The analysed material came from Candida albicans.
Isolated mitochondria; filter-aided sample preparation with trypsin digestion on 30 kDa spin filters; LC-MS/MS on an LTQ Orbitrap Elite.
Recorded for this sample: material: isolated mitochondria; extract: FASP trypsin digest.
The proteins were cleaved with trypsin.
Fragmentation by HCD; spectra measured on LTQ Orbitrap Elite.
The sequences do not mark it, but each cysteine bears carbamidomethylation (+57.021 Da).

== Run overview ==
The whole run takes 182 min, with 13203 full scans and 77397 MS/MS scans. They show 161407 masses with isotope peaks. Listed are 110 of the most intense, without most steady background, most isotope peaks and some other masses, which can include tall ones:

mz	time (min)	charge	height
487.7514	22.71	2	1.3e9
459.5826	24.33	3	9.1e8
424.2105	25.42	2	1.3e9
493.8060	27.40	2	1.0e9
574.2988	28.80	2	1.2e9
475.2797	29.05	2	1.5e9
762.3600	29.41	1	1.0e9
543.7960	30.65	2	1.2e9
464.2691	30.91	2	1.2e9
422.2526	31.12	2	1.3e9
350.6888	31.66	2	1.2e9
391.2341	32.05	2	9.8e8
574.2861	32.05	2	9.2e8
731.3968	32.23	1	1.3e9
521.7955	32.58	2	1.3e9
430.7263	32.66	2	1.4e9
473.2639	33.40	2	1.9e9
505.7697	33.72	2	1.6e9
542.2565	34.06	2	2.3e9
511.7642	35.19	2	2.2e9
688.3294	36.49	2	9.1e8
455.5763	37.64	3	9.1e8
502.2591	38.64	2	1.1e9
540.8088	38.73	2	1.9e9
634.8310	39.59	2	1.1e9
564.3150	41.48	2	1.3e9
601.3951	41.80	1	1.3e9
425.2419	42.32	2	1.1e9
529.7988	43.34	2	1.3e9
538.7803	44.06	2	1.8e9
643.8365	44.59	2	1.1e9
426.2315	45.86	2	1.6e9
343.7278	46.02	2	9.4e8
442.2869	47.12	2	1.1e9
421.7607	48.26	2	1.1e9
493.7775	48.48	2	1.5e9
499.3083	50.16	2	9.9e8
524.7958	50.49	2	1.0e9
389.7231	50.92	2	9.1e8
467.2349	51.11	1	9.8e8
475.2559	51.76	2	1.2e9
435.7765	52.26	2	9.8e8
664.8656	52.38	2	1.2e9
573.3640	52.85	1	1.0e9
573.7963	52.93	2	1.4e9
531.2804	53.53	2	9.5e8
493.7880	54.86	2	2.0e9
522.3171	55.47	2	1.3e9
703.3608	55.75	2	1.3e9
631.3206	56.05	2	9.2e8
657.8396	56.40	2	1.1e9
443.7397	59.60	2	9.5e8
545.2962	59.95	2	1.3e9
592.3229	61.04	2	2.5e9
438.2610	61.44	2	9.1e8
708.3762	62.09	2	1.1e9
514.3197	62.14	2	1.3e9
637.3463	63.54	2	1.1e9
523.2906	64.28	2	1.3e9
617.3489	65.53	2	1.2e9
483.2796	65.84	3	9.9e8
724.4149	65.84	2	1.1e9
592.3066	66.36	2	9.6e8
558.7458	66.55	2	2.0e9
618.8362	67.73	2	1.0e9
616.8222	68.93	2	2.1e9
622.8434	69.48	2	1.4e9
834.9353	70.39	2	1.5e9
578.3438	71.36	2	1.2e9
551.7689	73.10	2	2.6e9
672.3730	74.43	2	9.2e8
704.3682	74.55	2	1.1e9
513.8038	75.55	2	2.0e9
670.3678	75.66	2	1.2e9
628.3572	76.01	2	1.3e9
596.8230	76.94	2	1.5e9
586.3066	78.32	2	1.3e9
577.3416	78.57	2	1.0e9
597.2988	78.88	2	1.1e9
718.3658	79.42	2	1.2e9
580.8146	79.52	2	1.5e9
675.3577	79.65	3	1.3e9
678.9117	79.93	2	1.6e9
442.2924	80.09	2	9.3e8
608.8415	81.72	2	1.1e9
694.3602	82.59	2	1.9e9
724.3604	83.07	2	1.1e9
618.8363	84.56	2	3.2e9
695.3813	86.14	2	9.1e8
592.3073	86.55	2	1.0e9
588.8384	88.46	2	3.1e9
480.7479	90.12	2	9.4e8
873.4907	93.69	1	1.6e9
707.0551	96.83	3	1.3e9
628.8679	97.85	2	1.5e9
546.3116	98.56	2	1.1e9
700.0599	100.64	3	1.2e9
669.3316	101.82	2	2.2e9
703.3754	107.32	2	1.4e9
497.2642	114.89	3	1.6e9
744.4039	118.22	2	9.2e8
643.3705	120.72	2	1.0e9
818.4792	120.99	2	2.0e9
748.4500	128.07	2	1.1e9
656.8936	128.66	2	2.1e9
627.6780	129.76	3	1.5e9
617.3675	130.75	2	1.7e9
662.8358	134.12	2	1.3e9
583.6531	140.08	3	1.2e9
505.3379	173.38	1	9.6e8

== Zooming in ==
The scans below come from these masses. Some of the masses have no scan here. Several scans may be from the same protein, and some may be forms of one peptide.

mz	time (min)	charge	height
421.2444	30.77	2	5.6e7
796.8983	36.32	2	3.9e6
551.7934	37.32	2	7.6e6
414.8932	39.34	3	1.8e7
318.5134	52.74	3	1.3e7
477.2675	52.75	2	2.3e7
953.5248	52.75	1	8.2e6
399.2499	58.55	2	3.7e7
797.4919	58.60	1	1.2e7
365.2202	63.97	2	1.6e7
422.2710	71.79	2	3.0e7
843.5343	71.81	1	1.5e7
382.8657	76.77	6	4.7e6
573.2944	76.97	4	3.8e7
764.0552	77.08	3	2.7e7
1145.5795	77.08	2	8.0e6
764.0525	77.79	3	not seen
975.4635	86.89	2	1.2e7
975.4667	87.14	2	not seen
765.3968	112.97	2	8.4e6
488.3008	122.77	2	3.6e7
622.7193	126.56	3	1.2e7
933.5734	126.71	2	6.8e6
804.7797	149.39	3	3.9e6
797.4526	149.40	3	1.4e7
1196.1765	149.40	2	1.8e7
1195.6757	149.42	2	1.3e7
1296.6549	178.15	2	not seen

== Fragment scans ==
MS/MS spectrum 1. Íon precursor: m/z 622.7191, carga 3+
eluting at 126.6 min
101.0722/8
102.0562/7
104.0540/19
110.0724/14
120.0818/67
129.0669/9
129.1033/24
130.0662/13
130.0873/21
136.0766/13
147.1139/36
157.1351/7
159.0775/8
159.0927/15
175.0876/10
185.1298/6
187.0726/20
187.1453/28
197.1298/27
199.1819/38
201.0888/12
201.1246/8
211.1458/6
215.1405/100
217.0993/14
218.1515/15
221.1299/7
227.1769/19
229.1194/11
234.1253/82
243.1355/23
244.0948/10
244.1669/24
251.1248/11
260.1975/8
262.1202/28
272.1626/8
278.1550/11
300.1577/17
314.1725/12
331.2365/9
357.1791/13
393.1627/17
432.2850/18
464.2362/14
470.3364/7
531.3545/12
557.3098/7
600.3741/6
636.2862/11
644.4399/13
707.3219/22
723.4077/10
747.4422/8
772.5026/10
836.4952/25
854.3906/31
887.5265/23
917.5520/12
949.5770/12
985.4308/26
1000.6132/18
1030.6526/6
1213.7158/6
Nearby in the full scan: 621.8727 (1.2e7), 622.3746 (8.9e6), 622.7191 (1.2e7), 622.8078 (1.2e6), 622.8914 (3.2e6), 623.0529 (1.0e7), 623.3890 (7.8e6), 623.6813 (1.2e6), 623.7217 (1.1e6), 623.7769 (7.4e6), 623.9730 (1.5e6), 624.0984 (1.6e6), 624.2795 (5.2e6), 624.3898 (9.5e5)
Peak annotations:
102.0562	imm E
129.1033	y(1)-H2O
130.0873	y(1)-NH3
147.1139	y(1)
187.1453	y(3)(2+)
199.1819	a(2)
227.1769	b(2)
260.1975	y(2)
470.3364	y(4)
747.4422	b(14)(2+)
1213.7158	y(11)
Best match: LLAEILATTDLNKPIIK - fairly high

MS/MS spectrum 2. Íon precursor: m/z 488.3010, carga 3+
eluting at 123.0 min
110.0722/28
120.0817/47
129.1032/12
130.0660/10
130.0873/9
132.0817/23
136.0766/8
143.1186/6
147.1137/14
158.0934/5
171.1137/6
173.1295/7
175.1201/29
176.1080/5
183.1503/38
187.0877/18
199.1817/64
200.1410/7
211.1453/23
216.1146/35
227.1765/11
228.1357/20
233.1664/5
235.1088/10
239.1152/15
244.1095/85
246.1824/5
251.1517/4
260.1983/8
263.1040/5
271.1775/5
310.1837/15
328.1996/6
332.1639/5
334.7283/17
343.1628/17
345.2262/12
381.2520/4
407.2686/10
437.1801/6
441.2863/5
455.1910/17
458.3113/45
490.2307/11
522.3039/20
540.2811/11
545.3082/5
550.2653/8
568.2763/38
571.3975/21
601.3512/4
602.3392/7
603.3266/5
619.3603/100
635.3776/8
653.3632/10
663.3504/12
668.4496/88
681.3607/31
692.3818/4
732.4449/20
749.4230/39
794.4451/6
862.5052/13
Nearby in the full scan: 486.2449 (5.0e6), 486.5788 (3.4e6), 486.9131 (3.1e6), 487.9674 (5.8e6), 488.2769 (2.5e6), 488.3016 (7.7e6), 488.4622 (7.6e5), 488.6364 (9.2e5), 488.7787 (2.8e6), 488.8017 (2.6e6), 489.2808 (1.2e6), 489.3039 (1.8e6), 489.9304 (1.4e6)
Peak annotations:
110.0722	imm H
158.0934	y(1)-NH3
175.1201	y(1)
239.1152	b(2)
271.1775	y(2)-NH3
328.1996	y(3)-NH3
334.7283	y(6)(2+)
345.2262	y(3)
381.2520	internal-PIIG
437.1801	b(4)-H2O
441.2863	y(4)-NH3
455.1910	b(4)
458.3113	y(4)
540.2811	a(5)
550.2653	b(5)-H2O
568.2763	b(5)
571.3975	y(5)
653.3632	a(6)
663.3504	b(6)-H2O
668.4496	y(6)
681.3607	b(6)
794.4451	b(7)
Best match: HTSELLLPIIGIR with an M+1 precursor - high

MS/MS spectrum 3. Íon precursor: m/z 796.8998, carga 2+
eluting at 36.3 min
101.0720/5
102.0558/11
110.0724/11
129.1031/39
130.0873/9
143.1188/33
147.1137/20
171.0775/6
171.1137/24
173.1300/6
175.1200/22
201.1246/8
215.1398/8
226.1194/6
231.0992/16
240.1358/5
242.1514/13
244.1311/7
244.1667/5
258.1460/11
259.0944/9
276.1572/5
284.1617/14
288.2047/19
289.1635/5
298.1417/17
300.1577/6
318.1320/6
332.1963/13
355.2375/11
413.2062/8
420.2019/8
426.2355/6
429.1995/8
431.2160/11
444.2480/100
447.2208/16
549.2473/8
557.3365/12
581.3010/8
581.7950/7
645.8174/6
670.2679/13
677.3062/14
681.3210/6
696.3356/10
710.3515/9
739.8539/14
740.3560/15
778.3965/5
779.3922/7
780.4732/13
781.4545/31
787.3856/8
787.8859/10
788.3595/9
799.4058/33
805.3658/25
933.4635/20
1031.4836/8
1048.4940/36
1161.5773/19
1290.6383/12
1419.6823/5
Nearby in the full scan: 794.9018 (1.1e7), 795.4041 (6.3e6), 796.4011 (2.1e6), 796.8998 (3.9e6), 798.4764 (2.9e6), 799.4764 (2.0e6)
Peak annotations:
101.0720	imm Q
102.0558	imm E
173.1300	a(2)
175.1200	y(1)
201.1246	b(2)
284.1617	b(3)-H2O
289.1635	y(2)
318.1320	internal-STE
413.2062	b(4)-H2O
420.2019	y(3)
431.2160	b(4)
549.2473	y(4)
645.8174	y(10)(2+)
677.3062	y(5)
696.3356	y(11)(2+)
739.8539	y(12)(2+)
740.3560	y(12)(2+)+i
787.3856	prec-H2O(2+)
787.8859	prec-NH3(2+)
805.3658	y(6)
933.4635	y(7)
1048.4940	y(8)
1161.5773	y(9)
Best match: LSTELDKQQEMNR with an M+1 precursor - high

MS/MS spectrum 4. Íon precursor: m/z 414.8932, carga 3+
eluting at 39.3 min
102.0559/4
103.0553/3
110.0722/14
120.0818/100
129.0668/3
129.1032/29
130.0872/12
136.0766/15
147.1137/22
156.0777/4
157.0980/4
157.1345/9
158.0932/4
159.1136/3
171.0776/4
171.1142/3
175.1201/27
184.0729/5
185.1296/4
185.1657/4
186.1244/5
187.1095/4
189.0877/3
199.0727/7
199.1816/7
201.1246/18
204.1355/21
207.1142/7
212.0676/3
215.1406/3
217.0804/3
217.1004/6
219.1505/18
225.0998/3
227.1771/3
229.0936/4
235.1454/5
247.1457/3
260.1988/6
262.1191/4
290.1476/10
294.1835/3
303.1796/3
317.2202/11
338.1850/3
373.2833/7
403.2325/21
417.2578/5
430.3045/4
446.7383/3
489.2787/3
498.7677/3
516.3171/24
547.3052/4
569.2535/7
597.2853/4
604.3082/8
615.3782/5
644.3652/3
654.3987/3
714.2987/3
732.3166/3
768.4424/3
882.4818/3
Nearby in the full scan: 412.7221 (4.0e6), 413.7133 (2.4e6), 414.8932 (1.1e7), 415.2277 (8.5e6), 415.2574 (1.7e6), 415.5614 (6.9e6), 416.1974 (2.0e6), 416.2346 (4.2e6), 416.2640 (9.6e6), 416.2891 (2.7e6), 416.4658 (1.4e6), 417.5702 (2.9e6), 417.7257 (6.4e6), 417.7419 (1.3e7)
Peak annotations:
110.0722	imm H
120.0818	imm F
129.1032	y(1)-H2O
130.0872	y(1)-NH3
147.1137	y(1)
159.1136	y(3)(2+)
171.1142	internal-LG
186.1244	y(2)-H2O
187.1095	y(2)-NH3
199.1816	internal-IL-CO
204.1355	y(2)
219.1505	a(2)
225.0998	internal-SH
227.1771	internal-IL
229.0936	internal-NN
247.1457	b(2)
262.1191	internal-FN
317.2202	y(3)
338.1850	internal-SHI
430.3045	y(4)
498.7677	y(9)(2+)
654.3987	y(6)
768.4424	y(7)
882.4818	y(8)
Best match: VFNNNSHILGK - high

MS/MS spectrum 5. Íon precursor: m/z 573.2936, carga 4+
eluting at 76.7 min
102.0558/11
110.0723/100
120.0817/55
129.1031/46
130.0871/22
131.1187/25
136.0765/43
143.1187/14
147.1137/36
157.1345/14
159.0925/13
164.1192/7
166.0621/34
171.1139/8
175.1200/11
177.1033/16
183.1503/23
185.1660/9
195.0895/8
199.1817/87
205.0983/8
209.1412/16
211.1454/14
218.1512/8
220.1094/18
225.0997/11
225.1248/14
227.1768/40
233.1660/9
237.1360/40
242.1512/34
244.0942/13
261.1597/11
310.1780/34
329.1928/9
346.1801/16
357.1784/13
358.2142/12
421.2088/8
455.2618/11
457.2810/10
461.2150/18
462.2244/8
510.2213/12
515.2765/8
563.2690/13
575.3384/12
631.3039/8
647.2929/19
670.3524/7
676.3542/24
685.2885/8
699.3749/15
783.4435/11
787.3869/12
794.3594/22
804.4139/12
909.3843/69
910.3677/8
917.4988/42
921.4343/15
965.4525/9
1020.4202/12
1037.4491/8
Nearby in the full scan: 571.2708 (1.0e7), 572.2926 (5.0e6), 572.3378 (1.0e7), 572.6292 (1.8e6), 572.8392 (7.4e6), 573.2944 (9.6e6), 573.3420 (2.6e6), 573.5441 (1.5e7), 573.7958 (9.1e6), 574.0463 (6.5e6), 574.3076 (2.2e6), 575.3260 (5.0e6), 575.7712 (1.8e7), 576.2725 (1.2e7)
Peak annotations:
102.0558	imm E
110.0723	imm H
120.0817	imm F
129.1031	y(1)-H2O
130.0871	y(1)-NH3
136.0765	imm Y
147.1137	y(1)
209.1412	a(2)
237.1360	b(2)
310.1780	y(2)
358.2142	internal-PLF
421.2088	y(3)-H2O
455.2618	y(7)(2+)
461.2150	b(8)(2+)
515.2765	y(8)-NH3(2+)
699.3749	y(5)
787.3869	b(14)-H2O(2+)
921.4343	b(8)
Best match: VHGFLDDHVHSHPLFIEYK - fairly high
Further peaks fit a co-eluting peptide: IILQLTDEAK [z=2] - y(2) 218.1512, b(2) 227.1768, y(4) 462.2244, y(5) 563.2690, y(6) 676.3542, y(7) 804.4139, y(8) 917.4988

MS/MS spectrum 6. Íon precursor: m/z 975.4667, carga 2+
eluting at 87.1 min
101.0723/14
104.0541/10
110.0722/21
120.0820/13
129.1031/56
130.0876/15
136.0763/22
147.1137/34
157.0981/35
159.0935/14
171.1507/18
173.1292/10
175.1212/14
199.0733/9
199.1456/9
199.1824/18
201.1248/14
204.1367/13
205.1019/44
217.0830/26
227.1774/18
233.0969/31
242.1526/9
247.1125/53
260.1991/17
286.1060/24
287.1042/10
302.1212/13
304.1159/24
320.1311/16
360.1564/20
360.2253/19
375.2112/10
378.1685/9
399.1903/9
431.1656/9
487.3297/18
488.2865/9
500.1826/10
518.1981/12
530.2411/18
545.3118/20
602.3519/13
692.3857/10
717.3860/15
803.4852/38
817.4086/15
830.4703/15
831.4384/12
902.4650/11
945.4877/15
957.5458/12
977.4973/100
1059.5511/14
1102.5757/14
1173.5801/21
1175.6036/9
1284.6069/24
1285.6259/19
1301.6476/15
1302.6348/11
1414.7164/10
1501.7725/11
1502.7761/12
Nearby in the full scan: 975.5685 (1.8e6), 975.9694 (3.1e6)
Peak annotations:
101.0723	imm Q
104.0541	imm M
129.1031	y(1)-H2O
130.0876	y(1)-NH3
147.1137	y(1)
205.1019	a(2)
233.0969	b(2)
260.1991	y(2)
286.1060	internal-SES-H2O
302.1212	b(3)-H2O
304.1159	internal-SES
320.1311	b(3)
431.1656	b(4)-H2O
487.3297	y(4)
518.1981	b(5)-H2O
602.3519	y(5)
717.3860	y(6)
830.4703	y(7)
945.4877	y(8)
1059.5511	y(9)
1173.5801	y(10)
1284.6069	y(11)-NH3
1301.6476	y(11)
1414.7164	y(12)
1501.7725	y(13)
1502.7761	y(13)+i
Best match: TMSESIQNNDLDDNLIK - high

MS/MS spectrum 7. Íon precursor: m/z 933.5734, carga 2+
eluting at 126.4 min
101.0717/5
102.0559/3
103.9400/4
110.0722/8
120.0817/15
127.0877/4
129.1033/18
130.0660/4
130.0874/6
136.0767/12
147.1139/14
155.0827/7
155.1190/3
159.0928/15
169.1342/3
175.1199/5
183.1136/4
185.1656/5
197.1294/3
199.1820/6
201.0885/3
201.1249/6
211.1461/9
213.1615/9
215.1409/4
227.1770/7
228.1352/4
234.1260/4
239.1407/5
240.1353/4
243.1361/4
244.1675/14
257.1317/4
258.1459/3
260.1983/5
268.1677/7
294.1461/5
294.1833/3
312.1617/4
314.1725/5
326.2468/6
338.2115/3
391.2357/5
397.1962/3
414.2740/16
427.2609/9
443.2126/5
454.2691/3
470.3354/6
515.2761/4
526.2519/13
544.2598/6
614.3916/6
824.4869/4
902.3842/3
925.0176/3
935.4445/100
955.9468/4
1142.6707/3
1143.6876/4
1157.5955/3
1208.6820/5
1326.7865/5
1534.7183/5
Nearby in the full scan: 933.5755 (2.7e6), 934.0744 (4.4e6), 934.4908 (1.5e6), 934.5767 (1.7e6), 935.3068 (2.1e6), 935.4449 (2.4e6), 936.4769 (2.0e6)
Same neutral mass as scan 1, in a different charge state and at about the same time. Shared peaks include scan 1's b(2), y(1), y(2) and y(4).
Peak annotations:
102.0559	imm E
129.1033	y(1)-H2O
130.0874	y(1)-NH3
147.1139	y(1)
199.1820	a(2)
227.1770	b(2)
260.1983	y(2)
427.2609	b(4)
470.3354	y(4)
1142.6707	y(10)
Best match: LLAEILATTDLNKPIIK - fairly high

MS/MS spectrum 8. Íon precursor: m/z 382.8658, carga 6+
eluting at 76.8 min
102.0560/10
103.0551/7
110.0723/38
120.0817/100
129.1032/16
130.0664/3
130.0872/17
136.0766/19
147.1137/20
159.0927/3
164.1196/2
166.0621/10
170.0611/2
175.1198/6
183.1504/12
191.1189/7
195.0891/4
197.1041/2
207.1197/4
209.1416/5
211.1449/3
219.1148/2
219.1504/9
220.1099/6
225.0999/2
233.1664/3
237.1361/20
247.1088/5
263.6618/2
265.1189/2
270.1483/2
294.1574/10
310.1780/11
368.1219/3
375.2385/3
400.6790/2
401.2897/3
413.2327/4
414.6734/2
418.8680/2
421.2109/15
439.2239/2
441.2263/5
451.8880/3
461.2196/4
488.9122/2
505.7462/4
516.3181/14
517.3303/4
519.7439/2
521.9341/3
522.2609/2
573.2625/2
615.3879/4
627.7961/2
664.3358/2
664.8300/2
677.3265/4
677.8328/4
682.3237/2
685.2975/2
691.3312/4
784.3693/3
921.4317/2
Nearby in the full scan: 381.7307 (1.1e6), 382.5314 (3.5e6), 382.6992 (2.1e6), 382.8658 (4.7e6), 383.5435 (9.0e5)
Peak annotations:
102.0560	imm E
110.0723	imm H
120.0817	imm F
129.1032	y(1)-H2O
130.0872	y(1)-NH3
136.0766	imm Y
147.1137	y(1)
183.1504	internal-PL-CO
195.0891	internal-HG
197.1041	internal-HS-CO
209.1416	a(2)
211.1449	internal-PL
220.1099	y(3)(2+)
225.0999	internal-HS
237.1361	b(2)
294.1574	b(3)
310.1780	y(2)
368.1219	internal-DDH
413.2327	a(4)
421.2109	y(3)-H2O
439.2239	y(3)
441.2263	b(4)
461.2196	b(8)(2+)
682.3237	b(12)-H2O(2+)
691.3312	b(12)(2+)
784.3693	b(7)
921.4317	b(8)
Best match: VHGFLDDHVHSHPLFIEYK with an M+2 precursor - high

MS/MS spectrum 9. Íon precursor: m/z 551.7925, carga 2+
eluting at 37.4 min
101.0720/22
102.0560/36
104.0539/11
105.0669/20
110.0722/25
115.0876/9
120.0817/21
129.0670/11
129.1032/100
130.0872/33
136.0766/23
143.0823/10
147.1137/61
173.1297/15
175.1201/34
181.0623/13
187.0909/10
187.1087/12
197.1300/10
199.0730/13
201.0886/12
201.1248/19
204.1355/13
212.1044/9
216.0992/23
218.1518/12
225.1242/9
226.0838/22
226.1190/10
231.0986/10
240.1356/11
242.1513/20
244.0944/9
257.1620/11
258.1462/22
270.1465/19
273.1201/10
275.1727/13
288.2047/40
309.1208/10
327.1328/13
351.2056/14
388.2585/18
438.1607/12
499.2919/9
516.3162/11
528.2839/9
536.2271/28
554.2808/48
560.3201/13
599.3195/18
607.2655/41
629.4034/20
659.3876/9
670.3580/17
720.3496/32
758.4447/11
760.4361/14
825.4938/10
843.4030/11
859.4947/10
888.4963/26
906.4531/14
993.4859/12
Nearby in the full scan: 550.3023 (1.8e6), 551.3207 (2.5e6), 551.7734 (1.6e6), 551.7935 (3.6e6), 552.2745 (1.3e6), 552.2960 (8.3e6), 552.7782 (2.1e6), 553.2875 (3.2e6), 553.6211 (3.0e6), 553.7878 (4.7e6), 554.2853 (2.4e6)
Peak annotations:
101.0720	imm Q
102.0560	a(1)
129.1032	y(1)-H2O
130.0872	y(1)-NH3
147.1137	y(1)
216.0992	a(2)
226.0838	b(2)-H2O
244.0944	b(2)
257.1620	y(2)-H2O
258.1462	y(2)-NH3
275.1727	y(2)
327.1328	b(3)-H2O
388.2585	y(3)
499.2919	y(4)-NH3
516.3162	y(4)
629.4034	y(5)
758.4447	y(6)
859.4947	y(7)
Best match: ENTELQLQK - high

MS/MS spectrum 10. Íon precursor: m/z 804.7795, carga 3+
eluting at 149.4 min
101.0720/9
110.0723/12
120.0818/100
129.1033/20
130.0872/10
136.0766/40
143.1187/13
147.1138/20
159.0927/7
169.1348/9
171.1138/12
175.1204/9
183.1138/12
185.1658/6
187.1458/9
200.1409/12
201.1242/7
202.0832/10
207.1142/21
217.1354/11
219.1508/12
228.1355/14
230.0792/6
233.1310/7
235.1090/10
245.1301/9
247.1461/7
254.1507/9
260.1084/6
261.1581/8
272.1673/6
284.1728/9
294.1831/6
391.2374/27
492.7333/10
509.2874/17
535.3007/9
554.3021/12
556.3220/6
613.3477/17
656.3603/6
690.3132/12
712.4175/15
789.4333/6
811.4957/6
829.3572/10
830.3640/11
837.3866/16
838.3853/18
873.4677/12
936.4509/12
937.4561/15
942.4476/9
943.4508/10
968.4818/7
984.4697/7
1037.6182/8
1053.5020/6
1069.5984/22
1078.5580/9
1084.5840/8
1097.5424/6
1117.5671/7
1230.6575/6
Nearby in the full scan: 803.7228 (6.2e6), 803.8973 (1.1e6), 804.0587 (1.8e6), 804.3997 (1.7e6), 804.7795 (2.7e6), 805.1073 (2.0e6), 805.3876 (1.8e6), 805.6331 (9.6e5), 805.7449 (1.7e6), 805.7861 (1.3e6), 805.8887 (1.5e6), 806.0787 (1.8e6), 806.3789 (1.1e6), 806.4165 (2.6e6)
Peak annotations:
101.0720	a(1)
129.1033	y(1)-H2O
130.0872	y(1)-NH3
147.1138	y(1)
187.1458	y(3)(2+)
200.1409	a(2)
228.1355	b(2)
535.3007	y(10)(2+)
873.4677	y(8)
1069.5984	y(10)
1084.5840	y(20)-NH3(2+)
1117.5671	b(10)
1230.6575	b(11)
Best match: QVINDINQLGLIPVGVNDDLIK with a sodium ion in place of a proton (+21.982 Da); the site is not settled - low

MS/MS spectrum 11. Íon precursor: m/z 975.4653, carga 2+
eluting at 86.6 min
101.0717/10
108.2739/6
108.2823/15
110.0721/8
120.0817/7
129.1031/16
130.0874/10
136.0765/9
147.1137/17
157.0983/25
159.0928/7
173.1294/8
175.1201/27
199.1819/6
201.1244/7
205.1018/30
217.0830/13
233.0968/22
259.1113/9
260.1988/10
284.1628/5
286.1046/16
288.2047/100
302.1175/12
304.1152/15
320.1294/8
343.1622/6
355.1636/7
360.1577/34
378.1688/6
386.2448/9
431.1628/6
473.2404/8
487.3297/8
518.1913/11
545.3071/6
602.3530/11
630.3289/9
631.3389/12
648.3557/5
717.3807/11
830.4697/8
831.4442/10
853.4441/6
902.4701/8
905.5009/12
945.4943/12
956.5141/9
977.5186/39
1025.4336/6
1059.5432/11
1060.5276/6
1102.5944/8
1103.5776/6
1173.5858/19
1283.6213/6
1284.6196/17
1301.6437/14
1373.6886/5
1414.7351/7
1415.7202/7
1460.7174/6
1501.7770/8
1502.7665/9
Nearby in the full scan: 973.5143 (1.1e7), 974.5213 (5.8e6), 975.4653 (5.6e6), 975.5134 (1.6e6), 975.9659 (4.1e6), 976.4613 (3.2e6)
Same precursor as scan 6. Shared peaks include that scan's y(6), y(7), y(8), y(9), y(10), y(11), y(12) and y(13).
Peak annotations:
101.0717	imm Q
129.1031	y(1)-H2O
130.0874	y(1)-NH3
147.1137	y(1)
205.1018	a(2)
233.0968	b(2)
260.1988	y(2)
286.1046	internal-SES-H2O
302.1175	b(3)-H2O
304.1152	internal-SES
320.1294	b(3)
343.1622	internal-NDL
431.1628	b(4)-H2O
487.3297	y(4)
518.1913	b(5)-H2O
602.3530	y(5)
717.3807	y(6)
830.4697	y(7)
945.4943	y(8)
1059.5432	y(9)
1173.5858	y(10)
1283.6213	y(11)-H2O
1284.6196	y(11)-NH3
1301.6437	y(11)
1414.7351	y(12)
1501.7770	y(13)
Best match: TMSESIQNNDLDDNLIK - high

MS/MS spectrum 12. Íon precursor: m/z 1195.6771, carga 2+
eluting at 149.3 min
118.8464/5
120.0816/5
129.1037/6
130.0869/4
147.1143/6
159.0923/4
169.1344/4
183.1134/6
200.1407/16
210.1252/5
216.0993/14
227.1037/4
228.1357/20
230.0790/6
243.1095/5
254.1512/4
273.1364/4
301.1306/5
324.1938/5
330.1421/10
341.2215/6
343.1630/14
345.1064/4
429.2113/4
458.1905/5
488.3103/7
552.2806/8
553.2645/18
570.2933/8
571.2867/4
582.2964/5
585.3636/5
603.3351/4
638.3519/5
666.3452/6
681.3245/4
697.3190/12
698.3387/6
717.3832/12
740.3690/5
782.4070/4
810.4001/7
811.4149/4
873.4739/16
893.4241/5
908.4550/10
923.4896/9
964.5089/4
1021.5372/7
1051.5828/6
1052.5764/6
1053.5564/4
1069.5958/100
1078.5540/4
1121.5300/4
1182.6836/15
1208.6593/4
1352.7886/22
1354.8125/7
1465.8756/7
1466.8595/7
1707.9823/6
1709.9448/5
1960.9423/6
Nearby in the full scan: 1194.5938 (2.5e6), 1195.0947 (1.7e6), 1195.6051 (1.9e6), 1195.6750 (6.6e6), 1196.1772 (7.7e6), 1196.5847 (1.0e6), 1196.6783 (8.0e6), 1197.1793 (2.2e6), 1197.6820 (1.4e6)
Peak annotations:
129.1037	y(1)-H2O
130.0869	y(1)-NH3
147.1143	y(1)
200.1407	a(2)
210.1252	b(2)-H2O
228.1357	b(2)
230.0790	internal-ND
243.1095	internal-NQ
254.1512	internal-PVG
324.1938	b(3)-NH3
341.2215	b(3)
343.1630	internal-IND
345.1064	internal-NDD
458.1905	internal-NDDL
488.3103	y(4)
552.2806	b(5)-H2O
553.2645	b(5)-NH3
570.2933	b(5)
582.2964	internal-PVGVND
603.3351	y(5)
666.3452	b(6)-NH3
717.3832	y(6)
873.4739	y(8)
908.4550	b(8)-NH3
1021.5372	b(9)-NH3
1051.5828	y(10)-H2O
1052.5764	y(10)-NH3
1069.5958	y(10)
1078.5540	b(10)-NH3
1182.6836	y(11)
1352.7886	y(13)
1465.8756	y(14)
1707.9823	y(16)
Best match: QVINDINQLGLIPVGVNDDLIK - high

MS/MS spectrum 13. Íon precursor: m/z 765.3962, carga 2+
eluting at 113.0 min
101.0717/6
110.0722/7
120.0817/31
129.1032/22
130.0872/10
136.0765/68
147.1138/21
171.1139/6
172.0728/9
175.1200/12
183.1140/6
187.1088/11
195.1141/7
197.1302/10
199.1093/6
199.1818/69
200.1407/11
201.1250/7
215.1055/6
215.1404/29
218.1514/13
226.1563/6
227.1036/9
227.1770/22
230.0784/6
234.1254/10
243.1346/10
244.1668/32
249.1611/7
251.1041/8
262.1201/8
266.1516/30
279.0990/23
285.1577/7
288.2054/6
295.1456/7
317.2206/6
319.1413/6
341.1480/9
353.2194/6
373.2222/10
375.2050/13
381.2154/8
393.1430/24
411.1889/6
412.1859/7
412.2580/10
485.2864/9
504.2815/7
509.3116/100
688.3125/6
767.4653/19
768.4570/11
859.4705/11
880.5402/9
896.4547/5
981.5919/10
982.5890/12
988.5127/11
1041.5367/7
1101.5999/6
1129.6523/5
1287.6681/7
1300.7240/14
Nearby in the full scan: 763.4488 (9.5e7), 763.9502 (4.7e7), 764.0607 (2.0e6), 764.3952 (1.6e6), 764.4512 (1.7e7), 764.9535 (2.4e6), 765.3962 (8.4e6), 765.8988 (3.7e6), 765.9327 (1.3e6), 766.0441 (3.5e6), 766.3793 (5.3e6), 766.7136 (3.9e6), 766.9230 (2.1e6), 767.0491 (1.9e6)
Peak annotations:
101.0717	imm Q
175.1200	y(1)
215.1404	a(2)
243.1346	b(2)
288.2054	y(2)
411.1889	b(4)-H2O
504.2815	y(4)
859.4705	y(7)
988.5127	y(8)
1101.5999	y(9)
1287.6681	y(11)
Best match: EIADLENQLSELR - fairly high

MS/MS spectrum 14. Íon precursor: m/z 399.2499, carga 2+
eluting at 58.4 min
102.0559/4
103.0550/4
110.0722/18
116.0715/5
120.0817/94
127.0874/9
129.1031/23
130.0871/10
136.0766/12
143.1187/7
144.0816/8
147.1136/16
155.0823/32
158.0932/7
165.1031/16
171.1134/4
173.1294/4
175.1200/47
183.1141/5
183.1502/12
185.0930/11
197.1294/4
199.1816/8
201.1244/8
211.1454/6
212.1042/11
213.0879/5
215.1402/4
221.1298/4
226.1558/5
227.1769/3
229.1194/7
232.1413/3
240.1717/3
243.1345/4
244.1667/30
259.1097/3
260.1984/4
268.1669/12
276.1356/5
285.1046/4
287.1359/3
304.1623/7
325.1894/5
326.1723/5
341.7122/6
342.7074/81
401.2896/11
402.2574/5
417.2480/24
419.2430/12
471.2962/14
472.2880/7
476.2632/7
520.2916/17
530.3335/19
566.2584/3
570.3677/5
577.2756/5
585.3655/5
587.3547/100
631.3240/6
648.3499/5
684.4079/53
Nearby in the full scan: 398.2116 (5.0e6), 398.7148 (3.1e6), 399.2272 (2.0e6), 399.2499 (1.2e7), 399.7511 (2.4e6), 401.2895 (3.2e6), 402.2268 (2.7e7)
Peak annotations:
102.0559	imm E
127.0874	internal-PG-CO
143.1187	internal-GI-CO
155.0823	internal-PG
158.0932	y(1)-NH3
171.1134	internal-GI
175.1200	y(1)
183.1502	a(2)
199.1816	internal-IL-CO
211.1454	b(2)
215.1402	internal-LE-CO
227.1769	internal-IL
240.1717	a(3)
243.1345	internal-LE
268.1669	b(3)
287.1359	y(2)-NH3
304.1623	y(2)
342.7074	y(6)(2+)
417.2480	y(3)
530.3335	y(4)
587.3547	y(5)
684.4079	y(6)
Best match: IPGILER - high

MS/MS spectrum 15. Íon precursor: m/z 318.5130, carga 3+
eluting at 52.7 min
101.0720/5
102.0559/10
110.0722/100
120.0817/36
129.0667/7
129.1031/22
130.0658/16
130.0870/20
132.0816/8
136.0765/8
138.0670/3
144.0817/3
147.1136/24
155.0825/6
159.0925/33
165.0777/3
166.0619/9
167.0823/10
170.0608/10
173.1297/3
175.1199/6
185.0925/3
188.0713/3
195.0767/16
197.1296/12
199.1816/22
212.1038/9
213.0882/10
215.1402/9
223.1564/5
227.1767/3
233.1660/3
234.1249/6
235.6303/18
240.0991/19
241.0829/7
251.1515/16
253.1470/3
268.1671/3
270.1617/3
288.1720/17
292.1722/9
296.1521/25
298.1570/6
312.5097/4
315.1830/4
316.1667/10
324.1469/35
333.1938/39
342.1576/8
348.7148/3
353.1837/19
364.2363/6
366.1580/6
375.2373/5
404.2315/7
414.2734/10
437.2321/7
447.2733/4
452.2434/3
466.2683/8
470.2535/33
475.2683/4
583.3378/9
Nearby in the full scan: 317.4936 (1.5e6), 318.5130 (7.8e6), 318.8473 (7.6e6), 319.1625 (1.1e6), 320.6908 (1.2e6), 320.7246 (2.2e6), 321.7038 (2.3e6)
Peak annotations:
101.0720	a(1)
102.0559	imm E
110.0722	imm H
129.1031	y(1)-H2O
130.0870	y(1)-NH3
147.1136	y(1)
159.0925	imm W
199.1816	internal-LI-CO
223.1564	internal-IH-CO
227.1767	internal-LI
235.6303	y(3)(2+)
240.0991	b(2)-H2O
241.0829	b(2)-NH3
251.1515	internal-IH
292.1722	y(4)(2+)
296.1521	internal-HW-CO
312.5097	prec-H2O(3+)
315.1830	y(2)-H2O
316.1667	y(2)-NH3
324.1469	internal-HW
333.1938	y(2)
348.7148	y(5)(2+)
353.1837	b(3)-H2O
364.2363	internal-LIH
404.2315	y(6)-H2O(2+)
437.2321	internal-IHW
452.2434	y(3)-H2O
466.2683	b(4)-H2O
470.2535	y(3)
583.3378	y(4)
Best match: QELIHWK - high

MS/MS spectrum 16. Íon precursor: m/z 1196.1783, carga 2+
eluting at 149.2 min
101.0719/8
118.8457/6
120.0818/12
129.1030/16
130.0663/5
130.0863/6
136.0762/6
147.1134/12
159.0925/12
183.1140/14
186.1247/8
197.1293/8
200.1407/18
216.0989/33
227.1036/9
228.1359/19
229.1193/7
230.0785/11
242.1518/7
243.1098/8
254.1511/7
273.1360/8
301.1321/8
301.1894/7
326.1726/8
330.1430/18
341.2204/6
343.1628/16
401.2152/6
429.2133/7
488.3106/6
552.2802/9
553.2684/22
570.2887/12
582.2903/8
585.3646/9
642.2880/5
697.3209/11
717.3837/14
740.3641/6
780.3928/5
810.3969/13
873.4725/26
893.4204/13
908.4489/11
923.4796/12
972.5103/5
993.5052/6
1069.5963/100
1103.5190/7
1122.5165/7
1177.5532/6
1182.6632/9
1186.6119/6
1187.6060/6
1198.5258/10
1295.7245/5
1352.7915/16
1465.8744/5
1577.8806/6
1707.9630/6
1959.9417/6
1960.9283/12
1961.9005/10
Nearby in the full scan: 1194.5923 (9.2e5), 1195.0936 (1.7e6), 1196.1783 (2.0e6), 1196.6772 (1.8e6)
Peak annotations:
101.0719	a(1)
129.1030	y(1)-H2O
130.0863	y(1)-NH3
147.1134	y(1)
197.1293	internal-PV
200.1407	a(2)
228.1359	b(2)
229.1193	internal-DI
230.0785	internal-ND
242.1518	internal-QL
243.1098	internal-NQ
254.1511	internal-PVG
341.2204	b(3)
343.1628	internal-IND
488.3106	y(4)
552.2802	b(5)-H2O
553.2684	b(5)-NH3
570.2887	b(5)
582.2903	internal-PVGVND
717.3837	y(6)
780.3928	b(7)-NH3
873.4725	y(8)
908.4489	b(8)-NH3
1069.5963	y(10)
1182.6632	y(11)
1352.7915	y(13)
1465.8744	y(14)
1707.9630	y(16)
Best match: QVINDINQLGLIPVGVNDDLIK with an M+1 precursor - high

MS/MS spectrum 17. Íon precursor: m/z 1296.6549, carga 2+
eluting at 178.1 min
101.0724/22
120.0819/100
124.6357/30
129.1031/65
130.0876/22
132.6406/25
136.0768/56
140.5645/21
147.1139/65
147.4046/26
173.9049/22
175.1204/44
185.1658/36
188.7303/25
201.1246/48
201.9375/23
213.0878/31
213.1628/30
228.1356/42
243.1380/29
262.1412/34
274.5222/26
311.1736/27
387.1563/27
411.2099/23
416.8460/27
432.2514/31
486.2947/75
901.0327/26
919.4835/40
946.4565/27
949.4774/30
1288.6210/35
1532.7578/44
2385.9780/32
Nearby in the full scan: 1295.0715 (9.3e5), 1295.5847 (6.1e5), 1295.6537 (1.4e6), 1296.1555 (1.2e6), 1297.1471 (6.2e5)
Peak annotations: none
Best match: unassigned

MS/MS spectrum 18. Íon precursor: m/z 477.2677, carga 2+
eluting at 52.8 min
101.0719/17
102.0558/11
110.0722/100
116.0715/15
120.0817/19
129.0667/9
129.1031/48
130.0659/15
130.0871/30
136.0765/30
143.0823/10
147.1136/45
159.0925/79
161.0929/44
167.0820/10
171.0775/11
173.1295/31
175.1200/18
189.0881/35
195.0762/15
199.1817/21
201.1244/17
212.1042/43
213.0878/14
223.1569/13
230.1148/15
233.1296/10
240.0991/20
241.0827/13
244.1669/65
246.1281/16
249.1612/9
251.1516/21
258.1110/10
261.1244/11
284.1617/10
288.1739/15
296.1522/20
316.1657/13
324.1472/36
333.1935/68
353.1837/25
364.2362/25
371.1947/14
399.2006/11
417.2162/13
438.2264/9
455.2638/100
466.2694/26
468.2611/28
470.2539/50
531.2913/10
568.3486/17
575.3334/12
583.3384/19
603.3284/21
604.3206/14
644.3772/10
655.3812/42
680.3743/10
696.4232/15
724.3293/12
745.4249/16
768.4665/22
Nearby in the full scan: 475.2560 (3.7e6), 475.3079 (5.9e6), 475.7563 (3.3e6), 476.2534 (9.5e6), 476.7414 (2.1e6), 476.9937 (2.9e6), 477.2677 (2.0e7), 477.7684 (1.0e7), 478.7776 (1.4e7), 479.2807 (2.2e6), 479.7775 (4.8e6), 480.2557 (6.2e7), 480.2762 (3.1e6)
The same neutral mass as scan 15, at another charge and at about the same time. Recurring here: that scan's y(1), y(2), y(3) and y(4).
Peak annotations:
101.0719	a(1)
102.0558	imm E
110.0722	imm H
129.1031	y(1)-H2O
130.0871	y(1)-NH3
147.1136	y(1)
159.0925	imm W
230.1148	a(2)
240.0991	b(2)-H2O
241.0827	b(2)-NH3
258.1110	b(2)
316.1657	y(2)-NH3
333.1935	y(2)
353.1837	b(3)-H2O
364.2362	internal-LIH
371.1947	b(3)
466.2694	b(4)-H2O
468.2611	prec-H2O(2+)
470.2539	y(3)
583.3384	y(4)
603.3284	b(5)-H2O
696.4232	y(5)
Best match: QELIHWK - high

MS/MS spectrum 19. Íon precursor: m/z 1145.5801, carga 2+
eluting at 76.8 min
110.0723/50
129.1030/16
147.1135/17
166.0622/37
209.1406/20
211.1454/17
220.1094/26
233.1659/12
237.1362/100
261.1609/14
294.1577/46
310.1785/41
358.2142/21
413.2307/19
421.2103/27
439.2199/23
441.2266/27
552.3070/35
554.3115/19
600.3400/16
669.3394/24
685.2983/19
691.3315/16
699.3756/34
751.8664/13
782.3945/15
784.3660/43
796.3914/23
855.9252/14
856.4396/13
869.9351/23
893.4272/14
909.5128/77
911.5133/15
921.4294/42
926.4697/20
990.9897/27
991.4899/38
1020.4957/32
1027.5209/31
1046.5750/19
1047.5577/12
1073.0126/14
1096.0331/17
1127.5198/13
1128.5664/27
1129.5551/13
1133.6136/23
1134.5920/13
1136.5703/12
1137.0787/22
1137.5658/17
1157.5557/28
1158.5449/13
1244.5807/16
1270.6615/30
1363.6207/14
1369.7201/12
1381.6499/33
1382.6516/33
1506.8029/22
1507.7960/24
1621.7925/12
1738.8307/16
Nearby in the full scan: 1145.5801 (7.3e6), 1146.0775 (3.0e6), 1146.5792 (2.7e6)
The same neutral mass as scan 5, at another charge and at about the same time. The peaks in common include scan 5's b(2), b(8), y(1), y(2) and y(5).
Peak annotations:
110.0723	imm H
129.1030	y(1)-H2O
147.1135	y(1)
209.1406	a(2)
211.1454	internal-PL
233.1659	internal-FL-CO
237.1362	b(2)
261.1609	internal-FL
294.1577	b(3)
310.1785	y(2)
358.2142	internal-PLF
413.2307	a(4)
421.2103	y(3)-H2O
439.2199	y(3)
441.2266	b(4)
552.3070	y(4)
554.3115	b(5)
600.3400	internal-PLFIE
669.3394	b(6)
691.3315	b(12)(2+)
699.3756	y(5)
784.3660	b(7)
796.3914	b(14)(2+)
869.9351	b(15)(2+)
893.4272	a(8)
909.5128	y(7)
921.4294	b(8)
926.4697	b(16)(2+)
990.9897	b(17)(2+)
991.4899	b(17)(2+)+i
1020.4957	b(9)
1027.5209	y(17)(2+)
1046.5750	y(8)
1096.0331	y(18)(2+)
1129.5551	a(10)
1133.6136	y(9)
1136.5703	prec-H2O(2+)
1137.0787	prec-NH3(2+)
1157.5557	b(10)
1244.5807	b(11)
1270.6615	y(10)
1363.6207	b(12)-H2O
1369.7201	y(11)
1381.6499	b(12)
1382.6516	b(12)+i
1506.8029	y(12)
1507.7960	y(12)+i
1621.7925	y(13)
1738.8307	b(15)
Best match: VHGFLDDHVHSHPLFIEYK - high

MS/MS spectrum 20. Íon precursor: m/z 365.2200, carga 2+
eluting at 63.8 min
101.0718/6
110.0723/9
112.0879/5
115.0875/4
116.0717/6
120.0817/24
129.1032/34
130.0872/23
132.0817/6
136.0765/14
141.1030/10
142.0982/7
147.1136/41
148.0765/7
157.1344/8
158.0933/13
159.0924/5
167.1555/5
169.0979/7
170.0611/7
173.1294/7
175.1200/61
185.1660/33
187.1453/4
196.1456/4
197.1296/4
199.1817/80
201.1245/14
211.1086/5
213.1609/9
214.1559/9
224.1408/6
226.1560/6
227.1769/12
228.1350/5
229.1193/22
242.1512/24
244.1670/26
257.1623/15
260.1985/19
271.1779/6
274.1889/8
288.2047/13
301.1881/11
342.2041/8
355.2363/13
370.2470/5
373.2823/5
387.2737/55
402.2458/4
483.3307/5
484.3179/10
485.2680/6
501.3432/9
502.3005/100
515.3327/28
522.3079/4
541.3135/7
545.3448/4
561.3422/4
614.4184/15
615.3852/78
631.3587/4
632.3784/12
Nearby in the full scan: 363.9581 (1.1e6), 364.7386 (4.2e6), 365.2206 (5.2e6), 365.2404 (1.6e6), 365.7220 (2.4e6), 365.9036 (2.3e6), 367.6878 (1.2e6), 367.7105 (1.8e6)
Peak annotations: none
Best match: none found

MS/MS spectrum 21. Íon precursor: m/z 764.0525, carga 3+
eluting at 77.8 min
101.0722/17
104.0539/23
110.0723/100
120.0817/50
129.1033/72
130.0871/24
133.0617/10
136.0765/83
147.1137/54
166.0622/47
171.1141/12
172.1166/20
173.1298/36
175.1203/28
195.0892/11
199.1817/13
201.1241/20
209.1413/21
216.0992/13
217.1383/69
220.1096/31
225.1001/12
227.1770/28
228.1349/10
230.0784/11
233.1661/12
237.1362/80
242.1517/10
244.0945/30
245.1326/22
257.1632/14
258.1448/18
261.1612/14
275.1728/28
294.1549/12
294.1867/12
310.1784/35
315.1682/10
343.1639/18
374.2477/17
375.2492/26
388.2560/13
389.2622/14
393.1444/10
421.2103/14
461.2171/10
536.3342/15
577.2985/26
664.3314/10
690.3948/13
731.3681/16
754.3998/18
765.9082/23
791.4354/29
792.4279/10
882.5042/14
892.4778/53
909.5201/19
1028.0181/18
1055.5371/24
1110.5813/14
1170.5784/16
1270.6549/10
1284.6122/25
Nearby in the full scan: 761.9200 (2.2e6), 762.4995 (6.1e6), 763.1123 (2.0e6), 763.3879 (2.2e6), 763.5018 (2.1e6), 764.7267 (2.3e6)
The same neutral mass as scan 5, at another charge. The peaks in common include scan 5's b(2), b(8)(2+), y(1) and y(2).
Peak annotations:
110.0723	imm H
120.0817	imm F
129.1033	y(1)-H2O
130.0871	y(1)-NH3
136.0765	imm Y
147.1137	y(1)
209.1413	a(2)
220.1096	y(3)(2+)
237.1362	b(2)
294.1549	b(3)
310.1784	y(2)
374.2477	internal-LFI
421.2103	y(3)-H2O
461.2171	b(8)(2+)
892.4778	y(7)-NH3
909.5201	y(7)
1270.6549	y(10)
Best match: VHGFLDDHVHSHPLFIEYK - fairly high

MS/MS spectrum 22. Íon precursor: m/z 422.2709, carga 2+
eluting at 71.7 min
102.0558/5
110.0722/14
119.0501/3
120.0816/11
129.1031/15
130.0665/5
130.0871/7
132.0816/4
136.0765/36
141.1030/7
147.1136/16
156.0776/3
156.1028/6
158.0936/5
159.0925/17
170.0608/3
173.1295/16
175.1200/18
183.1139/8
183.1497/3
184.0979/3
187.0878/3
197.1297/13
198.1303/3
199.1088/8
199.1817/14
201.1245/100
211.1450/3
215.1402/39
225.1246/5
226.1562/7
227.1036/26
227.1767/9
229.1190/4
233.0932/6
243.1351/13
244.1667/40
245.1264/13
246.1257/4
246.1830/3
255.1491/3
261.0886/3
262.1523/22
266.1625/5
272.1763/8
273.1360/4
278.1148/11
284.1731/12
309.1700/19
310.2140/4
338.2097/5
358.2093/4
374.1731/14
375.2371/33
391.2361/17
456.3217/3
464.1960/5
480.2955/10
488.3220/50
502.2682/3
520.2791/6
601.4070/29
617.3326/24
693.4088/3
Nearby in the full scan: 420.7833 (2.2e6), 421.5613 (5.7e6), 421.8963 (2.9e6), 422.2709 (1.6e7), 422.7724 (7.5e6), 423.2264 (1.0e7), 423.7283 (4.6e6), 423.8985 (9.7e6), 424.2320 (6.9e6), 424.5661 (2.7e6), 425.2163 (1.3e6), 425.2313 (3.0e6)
Peak annotations:
102.0558	a(1)
158.0936	y(1)-NH3
175.1200	y(1)
215.1402	a(2)
225.1246	b(2)-H2O
243.1351	b(2)
245.1264	y(2)-NH3
262.1523	y(2)
338.2097	b(3)-H2O
358.2093	y(3)-NH3
375.2371	y(3)
488.3220	y(4)
601.4070	y(5)
Best match: ELILISR - high

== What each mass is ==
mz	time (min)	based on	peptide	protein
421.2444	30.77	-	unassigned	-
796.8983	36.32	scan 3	LSTELDKQQEMNR with an M+1 precursor	Centrosomin N-terminal motif 1 domain-containing protein (A0A1D8PMR4)
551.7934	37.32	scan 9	ENTELQLQK	Centrosomin N-terminal motif 1 domain-containing protein (A0A1D8PMR4)
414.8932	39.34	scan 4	VFNNNSHILGK	Nuclear pore protein (A0A1D8PGB0)
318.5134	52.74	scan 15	QELIHWK	Nuclear pore protein (A0A1D8PGB0)
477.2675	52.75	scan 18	QELIHWK	Nuclear pore protein (A0A1D8PGB0)
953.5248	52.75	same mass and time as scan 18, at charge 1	QELIHWK	Nuclear pore protein (A0A1D8PGB0)
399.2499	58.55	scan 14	IPGILER	Nuclear pore protein (A0A1D8PGB0)
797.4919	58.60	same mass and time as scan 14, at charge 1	IPGILER	Nuclear pore protein (A0A1D8PGB0)
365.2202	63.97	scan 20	unassigned	-
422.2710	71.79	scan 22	ELILISR	Nuclear pore protein (A0A1D8PGB0)
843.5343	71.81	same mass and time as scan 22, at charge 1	ELILISR	Nuclear pore protein (A0A1D8PGB0)
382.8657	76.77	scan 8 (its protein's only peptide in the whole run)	VHGFLDDHVHSHPLFIEYK with an M+2 precursor	Uncharacterized protein (Q59KQ3) (rests on one peptide)
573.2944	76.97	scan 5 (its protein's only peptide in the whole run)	VHGFLDDHVHSHPLFIEYK	Uncharacterized protein (Q59KQ3) (rests on one peptide)
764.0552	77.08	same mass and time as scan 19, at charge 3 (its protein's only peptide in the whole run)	VHGFLDDHVHSHPLFIEYK	Uncharacterized protein (Q59KQ3) (rests on one peptide)
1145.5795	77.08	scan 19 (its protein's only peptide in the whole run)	VHGFLDDHVHSHPLFIEYK	Uncharacterized protein (Q59KQ3) (rests on one peptide)
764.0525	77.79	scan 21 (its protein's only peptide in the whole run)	VHGFLDDHVHSHPLFIEYK	Uncharacterized protein (Q59KQ3) (rests on one peptide)
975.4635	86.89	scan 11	TMSESIQNNDLDDNLIK	Nuclear pore protein (A0A1D8PGB0)
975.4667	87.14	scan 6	TMSESIQNNDLDDNLIK	Nuclear pore protein (A0A1D8PGB0)
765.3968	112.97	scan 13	EIADLENQLSELR	Centrosomin N-terminal motif 1 domain-containing protein (A0A1D8PMR4)
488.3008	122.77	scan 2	HTSELLLPIIGIR with an M+1 precursor	Nuclear pore protein (A0A1D8PGB0)
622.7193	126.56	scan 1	LLAEILATTDLNKPIIK	Nuclear pore protein (A0A1D8PGB0)
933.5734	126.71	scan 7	LLAEILATTDLNKPIIK	Nuclear pore protein (A0A1D8PGB0)
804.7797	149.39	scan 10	QVINDINQLGLIPVGVNDDLIK plus a sodium ion in place of a proton (+21.982 Da), site not determined (only a guess)	Nuclear pore protein (A0A1D8PGB0), if the peptide is right
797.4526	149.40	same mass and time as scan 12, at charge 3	QVINDINQLGLIPVGVNDDLIK	Nuclear pore protein (A0A1D8PGB0)
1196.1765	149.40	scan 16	QVINDINQLGLIPVGVNDDLIK with an M+1 precursor	Nuclear pore protein (A0A1D8PGB0)
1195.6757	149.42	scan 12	QVINDINQLGLIPVGVNDDLIK	Nuclear pore protein (A0A1D8PGB0)
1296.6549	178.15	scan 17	unassigned	-

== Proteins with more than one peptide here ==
- Scans 1, 2, 4, 6, 7, 11, 12, 14, 15, 16, 18 and 22: 8 peptides of Nuclear pore protein (CAALFM_C201220WA, A0A1D8PGB0). These scans cover residues 677-683, 700-706, 760-776, 810-820, 827-839, 849-870, 873-889 and 922-928 of its 960 residues. Scan 10 may belong here too.
- Scans 3, 9 and 13: 3 peptides of Centrosomin N-terminal motif 1 domain-containing protein (CAALFM_C407080CA, A0A1D8PMR4). These scans cover residues 307-328 and 618-630 of its 1038 residues.